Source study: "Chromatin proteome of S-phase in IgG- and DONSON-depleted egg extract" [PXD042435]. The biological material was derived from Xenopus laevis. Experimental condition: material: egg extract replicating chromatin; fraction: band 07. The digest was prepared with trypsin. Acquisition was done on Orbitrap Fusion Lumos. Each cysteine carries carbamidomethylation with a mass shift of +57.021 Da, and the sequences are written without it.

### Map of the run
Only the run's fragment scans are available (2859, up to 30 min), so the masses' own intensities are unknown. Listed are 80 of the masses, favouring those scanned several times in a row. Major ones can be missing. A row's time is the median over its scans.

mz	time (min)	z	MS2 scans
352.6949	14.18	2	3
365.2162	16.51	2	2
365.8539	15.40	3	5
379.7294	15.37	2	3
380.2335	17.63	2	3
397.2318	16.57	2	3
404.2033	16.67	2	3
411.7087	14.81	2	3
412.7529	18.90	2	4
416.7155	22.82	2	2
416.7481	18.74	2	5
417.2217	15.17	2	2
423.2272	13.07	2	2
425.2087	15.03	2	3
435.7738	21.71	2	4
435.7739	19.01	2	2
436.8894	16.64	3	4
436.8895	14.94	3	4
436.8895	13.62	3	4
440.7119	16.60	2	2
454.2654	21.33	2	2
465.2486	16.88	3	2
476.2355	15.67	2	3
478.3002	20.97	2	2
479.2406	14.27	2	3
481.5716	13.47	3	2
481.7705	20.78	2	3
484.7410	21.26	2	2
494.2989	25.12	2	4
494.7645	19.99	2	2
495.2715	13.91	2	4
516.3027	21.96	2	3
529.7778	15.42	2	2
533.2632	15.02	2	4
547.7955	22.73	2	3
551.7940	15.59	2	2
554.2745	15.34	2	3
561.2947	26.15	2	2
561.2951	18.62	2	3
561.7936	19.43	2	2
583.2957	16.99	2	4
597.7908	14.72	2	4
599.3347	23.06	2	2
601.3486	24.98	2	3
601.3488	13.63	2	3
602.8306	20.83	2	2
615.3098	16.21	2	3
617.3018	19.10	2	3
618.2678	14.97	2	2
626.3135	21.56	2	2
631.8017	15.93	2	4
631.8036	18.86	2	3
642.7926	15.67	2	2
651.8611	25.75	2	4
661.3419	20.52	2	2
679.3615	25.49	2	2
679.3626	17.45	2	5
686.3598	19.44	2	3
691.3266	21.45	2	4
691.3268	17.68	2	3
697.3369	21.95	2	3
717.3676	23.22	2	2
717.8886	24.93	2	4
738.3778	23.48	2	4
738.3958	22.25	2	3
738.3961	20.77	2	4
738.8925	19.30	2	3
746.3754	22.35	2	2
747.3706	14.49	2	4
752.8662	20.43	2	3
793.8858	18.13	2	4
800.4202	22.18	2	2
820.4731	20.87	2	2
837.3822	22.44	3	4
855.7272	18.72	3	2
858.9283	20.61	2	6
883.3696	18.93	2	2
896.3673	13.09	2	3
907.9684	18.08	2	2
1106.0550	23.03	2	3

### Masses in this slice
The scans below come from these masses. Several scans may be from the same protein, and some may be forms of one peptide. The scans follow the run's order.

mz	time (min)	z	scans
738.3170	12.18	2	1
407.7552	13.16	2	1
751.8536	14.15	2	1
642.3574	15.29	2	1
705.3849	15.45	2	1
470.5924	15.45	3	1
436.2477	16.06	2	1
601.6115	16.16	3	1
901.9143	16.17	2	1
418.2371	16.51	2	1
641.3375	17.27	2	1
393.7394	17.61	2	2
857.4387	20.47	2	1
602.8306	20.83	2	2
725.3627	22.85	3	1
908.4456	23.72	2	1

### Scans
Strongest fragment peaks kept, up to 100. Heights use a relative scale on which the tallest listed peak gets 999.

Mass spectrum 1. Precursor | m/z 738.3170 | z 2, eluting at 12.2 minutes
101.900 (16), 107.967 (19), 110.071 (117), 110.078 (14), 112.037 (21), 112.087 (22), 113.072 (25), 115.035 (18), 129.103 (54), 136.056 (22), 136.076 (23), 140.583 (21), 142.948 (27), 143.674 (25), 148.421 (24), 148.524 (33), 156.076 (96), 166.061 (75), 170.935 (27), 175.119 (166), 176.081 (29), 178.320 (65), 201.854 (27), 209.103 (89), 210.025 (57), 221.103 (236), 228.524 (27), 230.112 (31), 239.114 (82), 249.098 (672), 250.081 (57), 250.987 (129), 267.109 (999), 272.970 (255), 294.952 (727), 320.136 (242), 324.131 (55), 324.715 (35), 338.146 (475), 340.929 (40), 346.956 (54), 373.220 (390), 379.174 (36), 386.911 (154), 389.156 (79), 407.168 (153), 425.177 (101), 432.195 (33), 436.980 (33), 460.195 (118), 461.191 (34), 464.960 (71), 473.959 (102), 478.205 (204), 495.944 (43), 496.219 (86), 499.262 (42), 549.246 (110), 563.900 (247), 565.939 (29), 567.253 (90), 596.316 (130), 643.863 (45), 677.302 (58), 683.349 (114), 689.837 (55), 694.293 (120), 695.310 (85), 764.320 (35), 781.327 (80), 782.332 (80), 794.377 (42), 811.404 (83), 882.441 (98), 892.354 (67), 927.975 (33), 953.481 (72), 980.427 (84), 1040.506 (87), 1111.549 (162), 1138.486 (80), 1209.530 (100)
Candidate peptides:
- EHASAAQSPGS[Phospho]PTR, 98%
From: Lamin-B3 (lmnb3.L, P10999)
Annotation: 267.109 (b2); 249.098 (b2-H2O); 338.146 (b3); 373.220 (y3); 320.136 (b3-H2O); 478.205 (b5-H2O); 175.119 (y1); 1111.549 (y12-H3PO4); 407.168 (b4-H2O); 596.316 (y6-H3PO4); 694.293 (y6); 460.195 (b10-NH3++); 110.071 (immonium H); 683.349 (y7-H3PO4); 549.246 (b6-H2O); 425.177 (b4); 1209.530 (y12); 882.441 (y9-H3PO4); 567.253 (b6); 209.103 (HA internal); 1040.506 (y11-H3PO4); 496.219 (b5); 695.310 (b7); 980.427 (y9); 811.404 (y8-H3PO4); 239.114 (a2); 781.327 (y7); 782.332 (b8); 1138.486 (y11); 953.481 (y10-H3PO4); 892.354 (y8-NH3); 677.302 (b7-H2O); 499.262 (y5-H3PO4); 230.112 (ASA internal); 112.087 (immonium R-NH3)

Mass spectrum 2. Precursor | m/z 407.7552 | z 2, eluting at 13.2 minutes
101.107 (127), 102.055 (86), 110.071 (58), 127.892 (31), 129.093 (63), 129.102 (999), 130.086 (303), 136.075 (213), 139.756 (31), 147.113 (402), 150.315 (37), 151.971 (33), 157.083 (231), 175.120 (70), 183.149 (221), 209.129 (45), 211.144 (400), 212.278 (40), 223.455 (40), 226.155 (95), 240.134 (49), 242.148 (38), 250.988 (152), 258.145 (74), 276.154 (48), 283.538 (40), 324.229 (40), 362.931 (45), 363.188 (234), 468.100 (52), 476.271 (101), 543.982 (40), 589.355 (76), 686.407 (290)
Candidate peptides:
- KPLISEK, 99%
From: Lamina associated protein 2-beta isoform (tmpo.L, O73766)
Annotation: 129.102 (y1-H2O); 147.113 (y1); 130.086 (y1-NH3); 686.407 (y6); 363.188 (y3); 101.107 (a1); 476.271 (y4); 226.155 (b2); 102.055 (immonium E); 589.355 (y5); 258.145 (y2-H2O); 276.154 (y2); 209.129 (b2-NH3); 324.229 (PLI internal)

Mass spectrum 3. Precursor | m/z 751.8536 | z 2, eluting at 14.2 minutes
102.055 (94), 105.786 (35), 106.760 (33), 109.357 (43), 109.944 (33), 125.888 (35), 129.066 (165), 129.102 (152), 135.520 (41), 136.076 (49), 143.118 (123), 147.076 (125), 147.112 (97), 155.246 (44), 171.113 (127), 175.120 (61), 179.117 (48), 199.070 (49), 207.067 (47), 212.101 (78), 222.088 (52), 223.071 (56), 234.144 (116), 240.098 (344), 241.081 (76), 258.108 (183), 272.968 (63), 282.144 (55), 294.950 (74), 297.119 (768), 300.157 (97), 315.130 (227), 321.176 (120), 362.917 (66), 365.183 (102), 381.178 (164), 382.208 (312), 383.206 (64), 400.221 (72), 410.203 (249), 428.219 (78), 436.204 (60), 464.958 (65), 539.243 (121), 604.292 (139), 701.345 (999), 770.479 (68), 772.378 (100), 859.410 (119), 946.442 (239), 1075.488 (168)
Candidate peptides:
- EQGLESSAPPADSSK, 99%
From: Lamina associated protein 2-beta isoform (tmpo.L, O73766)
Annotation: 701.345 (y7); 297.119 (b3-H2O); 240.098 (b2-H2O); 410.203 (b4-H2O); 946.442 (y10); 315.130 (b3); 258.108 (b2); 1075.488 (y11); 381.178 (PPAD internal); 129.102 (y1-H2O); 604.292 (y6); 171.113 (GL internal); 143.118 (GL-CO internal); 539.243 (b5-H2O); 321.176 (y3); 859.410 (y9); 234.144 (y2); 772.378 (y8); 147.112 (y1); 300.157 (GLE internal); 102.055 (a1); 428.219 (b4); 241.081 (b2-NH3); 400.221 (a4); 436.204 (y4); 282.144 (GLE-H2O internal)

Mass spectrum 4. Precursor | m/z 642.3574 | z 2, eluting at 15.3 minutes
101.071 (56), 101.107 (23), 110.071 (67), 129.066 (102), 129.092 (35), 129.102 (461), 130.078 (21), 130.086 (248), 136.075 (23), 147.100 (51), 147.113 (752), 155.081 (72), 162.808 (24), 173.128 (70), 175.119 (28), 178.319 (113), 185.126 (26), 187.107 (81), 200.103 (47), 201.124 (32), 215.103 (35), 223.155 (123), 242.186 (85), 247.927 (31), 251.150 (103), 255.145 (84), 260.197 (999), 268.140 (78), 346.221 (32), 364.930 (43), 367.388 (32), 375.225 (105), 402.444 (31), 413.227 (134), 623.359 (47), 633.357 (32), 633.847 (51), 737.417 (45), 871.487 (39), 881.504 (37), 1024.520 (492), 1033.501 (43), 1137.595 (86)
Candidate peptides:
- GAAGRPLNATDLK, 99%
From: Lamina associated protein 2-beta isoform (tmpo.L, O73766)
Annotation: 260.197 (y2); 147.113 (y1); 1024.520 (b11); 129.102 (y1-H2O); 130.086 (y1-NH3); 413.227 (b5); 375.225 (y3); 129.066 (b2); 1137.595 (b12); 242.186 (y2-H2O); 101.071 (a2); 633.847 (precursor-NH3++); 200.103 (b3); 623.359 (b7); 737.417 (b8); 871.487 (y8); 633.357 (precursor-H2O++); 101.107 (immonium K)

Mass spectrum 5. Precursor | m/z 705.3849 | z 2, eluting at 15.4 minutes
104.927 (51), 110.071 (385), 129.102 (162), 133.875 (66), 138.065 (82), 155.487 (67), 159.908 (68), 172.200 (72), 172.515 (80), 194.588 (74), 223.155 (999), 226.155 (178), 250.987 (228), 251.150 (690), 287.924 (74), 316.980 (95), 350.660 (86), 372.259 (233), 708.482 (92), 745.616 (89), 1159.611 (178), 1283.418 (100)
Candidate peptides:
- HIIEDSLETPKK, 60%
From: Lamina associated protein 2-beta isoform (tmpo.L, O73766), if the peptide is right
Annotation: 223.155 (a2); 251.150 (b2); 110.071 (immonium H); 372.259 (y3); 226.155 (PK internal); 1159.611 (y10); 129.102 (y1-H2O)

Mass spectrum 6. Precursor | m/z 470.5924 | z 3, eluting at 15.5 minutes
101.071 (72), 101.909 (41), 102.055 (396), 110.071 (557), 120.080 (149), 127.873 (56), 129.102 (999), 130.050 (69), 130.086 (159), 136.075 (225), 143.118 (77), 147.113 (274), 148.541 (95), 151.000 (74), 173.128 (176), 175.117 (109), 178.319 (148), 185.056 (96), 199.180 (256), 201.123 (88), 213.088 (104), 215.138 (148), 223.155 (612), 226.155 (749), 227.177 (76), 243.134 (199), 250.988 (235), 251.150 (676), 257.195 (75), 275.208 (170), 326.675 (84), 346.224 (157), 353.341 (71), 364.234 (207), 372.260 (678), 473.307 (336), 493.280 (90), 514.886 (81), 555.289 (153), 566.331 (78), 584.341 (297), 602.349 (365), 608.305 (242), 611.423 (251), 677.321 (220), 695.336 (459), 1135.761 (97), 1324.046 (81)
Candidate peptides:
- HIIEDSLETPKK, 99%
From: Lamina associated protein 2-beta isoform (tmpo.L, O73766)
Annotation: 129.102 (y1-H2O); 226.155 (PK internal); 372.260 (y3); 251.150 (b2); 223.155 (a2); 110.071 (immonium H); 695.336 (b6); 102.055 (immonium E); 602.349 (y5); 473.307 (y4); 584.341 (y5-H2O); 147.113 (y1); 199.180 (II-CO internal); 608.305 (b5); 677.321 (b6-H2O); 364.234 (b3); 243.134 (IE internal); 173.128 (SL-CO internal); 275.208 (y2); 130.086 (y1-NH3); 346.224 (b3-H2O); 215.138 (IE-CO internal); 493.280 (b4); 201.123 (SL internal); 227.177 (II internal); 257.195 (y2-H2O)

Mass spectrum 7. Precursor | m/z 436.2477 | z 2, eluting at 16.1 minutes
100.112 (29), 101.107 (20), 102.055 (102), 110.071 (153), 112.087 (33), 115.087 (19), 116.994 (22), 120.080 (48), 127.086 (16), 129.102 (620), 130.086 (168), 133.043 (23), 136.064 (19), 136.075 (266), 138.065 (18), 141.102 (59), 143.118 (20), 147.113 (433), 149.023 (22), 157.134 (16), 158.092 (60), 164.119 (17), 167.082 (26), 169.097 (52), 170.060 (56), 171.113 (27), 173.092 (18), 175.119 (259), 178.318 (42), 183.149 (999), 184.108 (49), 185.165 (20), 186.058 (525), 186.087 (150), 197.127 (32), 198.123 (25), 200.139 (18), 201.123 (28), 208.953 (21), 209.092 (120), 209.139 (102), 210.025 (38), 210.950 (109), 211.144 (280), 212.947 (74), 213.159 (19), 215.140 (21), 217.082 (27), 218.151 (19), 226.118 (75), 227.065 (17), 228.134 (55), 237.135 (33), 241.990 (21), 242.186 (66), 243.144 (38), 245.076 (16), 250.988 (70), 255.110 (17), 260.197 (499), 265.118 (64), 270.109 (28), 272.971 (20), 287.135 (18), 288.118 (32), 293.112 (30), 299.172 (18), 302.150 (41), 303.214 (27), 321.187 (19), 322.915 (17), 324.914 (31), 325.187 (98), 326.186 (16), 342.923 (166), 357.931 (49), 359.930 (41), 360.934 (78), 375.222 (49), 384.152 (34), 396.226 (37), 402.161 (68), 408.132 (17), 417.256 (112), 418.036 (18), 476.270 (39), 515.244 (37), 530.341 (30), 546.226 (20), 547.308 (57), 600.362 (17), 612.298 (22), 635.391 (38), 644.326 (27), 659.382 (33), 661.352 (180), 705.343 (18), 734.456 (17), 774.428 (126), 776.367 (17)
Relative to scan 4, this peptide measures about 412.22 Da lighter. The peaks in common include that scan's y1, y2 and y3. Shifted by that mass: that scan's b7 to 211.144 (b2 here), b11 to 612.298 (b6 here).
Candidate peptides:
- PLNATDLK, 99%
From: Lamina associated protein 2-beta isoform (tmpo.L, O73766)
Annotation: 183.149 (a2); 129.102 (y1-H2O); 260.197 (y2); 147.113 (y1); 211.144 (b2); 661.352 (y6); 130.086 (y1-NH3); 774.428 (y7); 325.187 (b3); 402.161 (NATD internal); 242.186 (y2-H2O); 547.308 (y5); 375.222 (y3); 476.270 (y4); 396.226 (b4); 288.118 (ATD internal); 270.109 (ATD-H2O internal); 644.326 (y6-NH3); 612.298 (b6); 101.107 (immonium K); 287.135 (NAT internal); 299.172 (LNA internal)

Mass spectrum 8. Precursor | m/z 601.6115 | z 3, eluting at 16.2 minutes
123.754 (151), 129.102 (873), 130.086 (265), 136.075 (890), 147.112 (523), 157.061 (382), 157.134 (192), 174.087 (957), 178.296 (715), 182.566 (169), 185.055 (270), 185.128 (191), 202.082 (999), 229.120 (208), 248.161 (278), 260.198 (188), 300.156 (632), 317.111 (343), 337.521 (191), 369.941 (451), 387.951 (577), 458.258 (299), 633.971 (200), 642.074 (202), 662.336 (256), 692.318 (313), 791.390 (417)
Candidate peptides:
- NSDYASATREEIM[Oxidation]ATK, 90%
From: Lamin-B3 (lmnb3.L, P10999)
Annotation: 202.082 (b2); 174.087 (a2); 136.075 (immonium Y); 129.102 (y1-H2O); 147.112 (y1); 317.111 (b3); 248.161 (y2); 185.055 (b2-NH3); 130.086 (y1-NH3); 662.336 (y12++)

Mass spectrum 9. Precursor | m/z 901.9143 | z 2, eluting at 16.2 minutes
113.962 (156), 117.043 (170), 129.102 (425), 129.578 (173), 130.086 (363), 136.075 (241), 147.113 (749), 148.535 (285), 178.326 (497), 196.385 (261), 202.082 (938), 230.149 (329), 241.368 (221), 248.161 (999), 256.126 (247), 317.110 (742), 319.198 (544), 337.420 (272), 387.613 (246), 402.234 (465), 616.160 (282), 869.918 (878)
The same neutral mass as scan 8, at another charge and at about the same time. Shared peaks include scan 8's b2, b3, y1 and y2.
Candidate peptides:
- NSDYASATREEIM[Oxidation]ATK, 90%
From: Lamin-B3 (lmnb3.L, P10999)
Annotation: 248.161 (y2); 202.082 (b2); 869.918 (precursor-CH4SO++); 147.113 (y1); 317.110 (b3); 319.198 (y3); 402.234 (y4-CH4SO); 129.102 (y1-H2O); 130.086 (y1-NH3); 230.149 (y2-H2O); 136.075 (immonium Y)

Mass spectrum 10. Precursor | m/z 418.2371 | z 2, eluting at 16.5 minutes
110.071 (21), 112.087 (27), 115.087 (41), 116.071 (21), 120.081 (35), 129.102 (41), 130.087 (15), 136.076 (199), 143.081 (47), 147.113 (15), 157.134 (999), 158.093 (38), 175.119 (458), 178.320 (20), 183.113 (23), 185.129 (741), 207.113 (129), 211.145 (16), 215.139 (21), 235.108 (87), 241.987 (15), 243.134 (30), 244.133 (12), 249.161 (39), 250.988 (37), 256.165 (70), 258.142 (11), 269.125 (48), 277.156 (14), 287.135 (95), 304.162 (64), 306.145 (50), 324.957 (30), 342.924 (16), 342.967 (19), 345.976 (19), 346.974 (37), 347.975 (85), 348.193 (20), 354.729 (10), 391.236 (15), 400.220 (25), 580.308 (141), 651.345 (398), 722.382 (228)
Candidate peptides:
- LAAYIER, 95%
From: Lamin-B3 (lmnb3.L, P10999)
Annotation: 157.134 (a2); 185.129 (b2); 175.119 (y1); 651.345 (y5); 722.382 (y6); 136.076 (immonium Y); 580.308 (y4); 207.113 (AY-CO internal); 287.135 (y2-NH3); 235.108 (AY internal); 256.165 (b3); 304.162 (y2); 306.145 (AAY internal); 143.081 (AA internal); 115.087 (AA-CO internal); 249.161 (YI-CO internal); 158.093 (y1-NH3); 243.134 (IE internal); 112.087 (immonium R-NH3); 400.220 (y3-NH3); 215.139 (IE-CO internal); 348.193 (AYI internal); 277.156 (YI internal)

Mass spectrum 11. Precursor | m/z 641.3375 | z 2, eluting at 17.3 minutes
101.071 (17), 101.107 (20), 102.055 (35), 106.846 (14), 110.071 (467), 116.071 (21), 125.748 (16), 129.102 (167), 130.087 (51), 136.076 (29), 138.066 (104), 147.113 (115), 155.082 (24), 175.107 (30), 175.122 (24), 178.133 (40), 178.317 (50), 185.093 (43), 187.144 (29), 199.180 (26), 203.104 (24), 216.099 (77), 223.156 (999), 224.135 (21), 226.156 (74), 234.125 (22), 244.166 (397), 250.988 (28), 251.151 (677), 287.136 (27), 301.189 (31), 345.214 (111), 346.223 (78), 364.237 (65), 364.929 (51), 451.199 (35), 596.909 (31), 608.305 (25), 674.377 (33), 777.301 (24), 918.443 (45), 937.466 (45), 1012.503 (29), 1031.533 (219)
Compared with scan 6, this peptide measures about 128.09 Da lighter. Recurring here: that scan's b2, b3, b5 and y1. Moved by the same mass: that scan's y3 to 244.166 (y2 here), y4 to 345.214 (y3 here).
Candidate peptides:
- HIIEDSLETPK, 99%
From: Lamina associated protein 2-beta isoform (tmpo.L, O73766)
Annotation: 223.156 (a2); 251.151 (b2); 110.071 (immonium H); 244.166 (y2); 1031.533 (y9); 129.102 (y1-H2O); 147.113 (y1); 345.214 (y3); 346.223 (b3-H2O); 226.156 (y2-H2O); 364.237 (b3); 130.087 (y1-NH3); 937.466 (b8); 918.443 (y8); 102.055 (immonium E); 674.377 (y6); 608.305 (b5); 101.107 (immonium K)

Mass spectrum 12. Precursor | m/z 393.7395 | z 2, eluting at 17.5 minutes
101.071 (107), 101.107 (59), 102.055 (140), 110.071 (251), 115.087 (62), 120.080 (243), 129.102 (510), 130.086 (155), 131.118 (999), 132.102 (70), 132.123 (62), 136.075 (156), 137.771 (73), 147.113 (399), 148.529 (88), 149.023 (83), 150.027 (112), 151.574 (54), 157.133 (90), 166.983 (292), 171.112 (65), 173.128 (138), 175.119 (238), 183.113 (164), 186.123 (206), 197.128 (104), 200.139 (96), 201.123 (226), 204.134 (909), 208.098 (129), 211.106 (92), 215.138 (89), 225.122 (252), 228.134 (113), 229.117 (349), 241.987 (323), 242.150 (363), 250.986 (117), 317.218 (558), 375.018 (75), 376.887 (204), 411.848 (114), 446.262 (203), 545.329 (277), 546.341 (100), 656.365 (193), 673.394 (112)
Candidate peptides:
- LQVELGK, 99%
From: Lamin-B3 (lmnb3.L, P10999)
Annotation: 204.134 (y2); 317.218 (y3); 129.102 (y1-H2O); 147.113 (y1); 242.150 (b2); 545.329 (y5); 225.122 (b2-NH3); 186.123 (y2-H2O); 446.262 (y4); 656.365 (y6-NH3); 130.086 (y1-NH3); 102.055 (immonium E); 101.071 (immonium Q); 101.107 (immonium K)

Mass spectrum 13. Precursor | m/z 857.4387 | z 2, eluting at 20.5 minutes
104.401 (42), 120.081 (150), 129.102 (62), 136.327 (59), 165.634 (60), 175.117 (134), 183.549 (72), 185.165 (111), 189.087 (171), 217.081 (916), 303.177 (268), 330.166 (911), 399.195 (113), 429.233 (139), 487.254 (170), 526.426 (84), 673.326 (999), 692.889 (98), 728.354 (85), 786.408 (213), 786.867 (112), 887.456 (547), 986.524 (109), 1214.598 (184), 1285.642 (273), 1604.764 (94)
Candidate peptides:
- SELVANNVTLPSGEQR, 99%
From: Lamina associated protein 2-beta isoform (tmpo.L, O73766)
Annotation: 673.326 (y6); 217.081 (b2); 330.166 (b3); 887.456 (y8); 1285.642 (y12); 303.177 (y2); 786.408 (y7); 1214.598 (y11); 189.087 (a2); 429.233 (b4); 175.117 (y1); 399.195 (VANN internal); 986.524 (y9); 728.354 (b7)

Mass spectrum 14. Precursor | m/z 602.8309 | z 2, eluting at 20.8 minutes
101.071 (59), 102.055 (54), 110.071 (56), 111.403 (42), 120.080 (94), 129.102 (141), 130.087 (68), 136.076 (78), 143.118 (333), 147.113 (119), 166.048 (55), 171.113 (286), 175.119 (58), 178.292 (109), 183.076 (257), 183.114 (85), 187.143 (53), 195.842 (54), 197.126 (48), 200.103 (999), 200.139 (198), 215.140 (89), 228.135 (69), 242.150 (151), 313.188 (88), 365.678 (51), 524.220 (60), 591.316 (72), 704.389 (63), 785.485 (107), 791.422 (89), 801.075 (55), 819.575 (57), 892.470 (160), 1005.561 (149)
Candidate peptides:
- AQITSLESSLR, 99%
From: a variant or close relative of Lamin-B3 (lmnb3.L, P10999)
Annotation: 200.103 (b2); 183.076 (b2-NH3); 892.470 (y8); 242.150 (QI internal); 1005.561 (y9); 791.422 (y7); 215.140 (IT internal); 313.188 (b3); 591.316 (y5); 704.389 (y6); 101.071 (immonium Q); 175.119 (y1); 102.055 (immonium E); 187.143 (IT-CO internal); 197.126 (IT-H2O internal)

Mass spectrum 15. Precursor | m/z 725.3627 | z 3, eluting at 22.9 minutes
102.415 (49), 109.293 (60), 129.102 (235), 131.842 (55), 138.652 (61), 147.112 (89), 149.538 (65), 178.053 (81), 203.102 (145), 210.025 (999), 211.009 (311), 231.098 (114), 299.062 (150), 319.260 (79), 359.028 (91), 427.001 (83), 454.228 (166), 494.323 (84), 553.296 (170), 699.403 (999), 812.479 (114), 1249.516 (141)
Candidate peptides:
- TEKTEAEEDTDLIPELNVK, 90%
From: Lamina associated protein 2-beta isoform (tmpo.L, O73766)
Annotation: 699.403 (y6); 129.102 (y1-H2O); 553.296 (PELNV internal); 454.228 (PELN internal); 203.102 (a2); 1249.516 (b11); 812.479 (y7); 231.098 (b2); 147.112 (y1)

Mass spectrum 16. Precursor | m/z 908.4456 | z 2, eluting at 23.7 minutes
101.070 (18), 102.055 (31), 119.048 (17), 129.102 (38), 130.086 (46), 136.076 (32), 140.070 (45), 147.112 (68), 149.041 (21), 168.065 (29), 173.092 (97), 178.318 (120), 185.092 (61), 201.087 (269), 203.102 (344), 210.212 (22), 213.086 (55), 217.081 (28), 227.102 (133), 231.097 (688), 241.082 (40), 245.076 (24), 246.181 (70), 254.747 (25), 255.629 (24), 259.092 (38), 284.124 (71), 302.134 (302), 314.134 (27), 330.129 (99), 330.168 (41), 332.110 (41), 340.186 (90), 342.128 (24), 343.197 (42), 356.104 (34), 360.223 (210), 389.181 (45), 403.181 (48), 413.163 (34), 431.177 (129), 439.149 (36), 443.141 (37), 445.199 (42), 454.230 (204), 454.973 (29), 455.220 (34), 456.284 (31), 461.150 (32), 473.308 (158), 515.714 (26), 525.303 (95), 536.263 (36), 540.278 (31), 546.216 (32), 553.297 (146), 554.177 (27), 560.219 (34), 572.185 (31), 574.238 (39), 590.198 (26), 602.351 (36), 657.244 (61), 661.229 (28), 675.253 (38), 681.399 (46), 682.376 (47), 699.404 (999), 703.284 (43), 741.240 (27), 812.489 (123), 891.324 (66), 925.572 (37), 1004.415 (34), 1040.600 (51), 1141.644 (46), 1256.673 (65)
Compared with scan 15, the neutral mass is about 358.19 Da lighter. Shared peaks include scan 15's b2, y1, y6 and y7. Shifted by that mass: scan 15's b11 to 891.324 (b8 here).
Candidate peptides:
- TEAEEDTDLIPELNVK, 99%
From: Lamina associated protein 2-beta isoform (tmpo.L, O73766)
Annotation: 699.404 (y6); 231.097 (b2); 203.102 (a2); 302.134 (b3); 201.087 (EA internal); 360.223 (y3); 454.230 (PELN internal); 473.308 (y4); 553.297 (PELNV internal); 227.102 (PE internal); 431.177 (b4); 812.489 (y7); 330.129 (EAE internal); 173.092 (EA-CO internal); 340.186 (IPE internal); 284.124 (b3-H2O); 246.181 (y2); 147.112 (y1); 891.324 (b8); 1256.673 (y11); 213.086 (b2-H2O); 1040.600 (y9); 403.181 (a4); 682.376 (y6-NH3); 130.086 (y1-NH3); 681.399 (y6-H2O); 1141.644 (y10); 343.197 (y3-NH3); 332.110 (DTD internal); 330.168 (TDL internal); 241.082 (EE-H2O internal); 259.092 (EE internal); 675.253 (b6); 129.102 (y1-H2O); 925.572 (y8); 602.351 (y5); 413.163 (b4-H2O); 1004.415 (b9); 560.219 (b5); 461.150 (EDTD internal); 456.284 (y4-NH3); 102.055 (immonium E); 217.081 (DT internal); 245.076 (ED internal)

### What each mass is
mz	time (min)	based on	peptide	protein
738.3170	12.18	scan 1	EHASAAQSPGS[Phospho]PTR	lmnb3.L
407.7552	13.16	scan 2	KPLISEK	tmpo.L
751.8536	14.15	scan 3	EQGLESSAPPADSSK	tmpo.L
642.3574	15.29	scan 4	GAAGRPLNATDLK	tmpo.L
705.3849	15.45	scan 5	HIIEDSLETPKK (uncertain)	tmpo.L, if the peptide is right
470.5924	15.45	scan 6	HIIEDSLETPKK	tmpo.L
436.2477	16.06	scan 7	PLNATDLK	tmpo.L
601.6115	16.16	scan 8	NSDYASATREEIM[Oxidation]ATK	lmnb3.L
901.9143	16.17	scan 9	NSDYASATREEIM[Oxidation]ATK	lmnb3.L
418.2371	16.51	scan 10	LAAYIER	lmnb3.L
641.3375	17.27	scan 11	HIIEDSLETPK	tmpo.L
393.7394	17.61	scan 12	LQVELGK	lmnb3.L
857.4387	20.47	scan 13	SELVANNVTLPSGEQR	tmpo.L
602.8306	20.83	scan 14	AQITSLESSLR	a variant or close relative of lmnb3.L
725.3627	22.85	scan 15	TEKTEAEEDTDLIPELNVK	tmpo.L
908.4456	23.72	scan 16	TEAEEDTDLIPELNVK	tmpo.L

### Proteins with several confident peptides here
- Scans 1, 8, 9, 10, 12 and 14: 5 peptides of Lamin-B3 (lmnb3.L, P10999) or of its close relatives.
- Scans 2, 3, 4, 6, 7, 11, 13, 15 and 16: 9 peptides of Lamina associated protein 2-beta isoform (tmpo.L, O73766). These scans cover residues 18-33, 133-147, 194-212, 351-357, 399-410 and 466-478 of its 557 residues. Scan 5 may belong here too.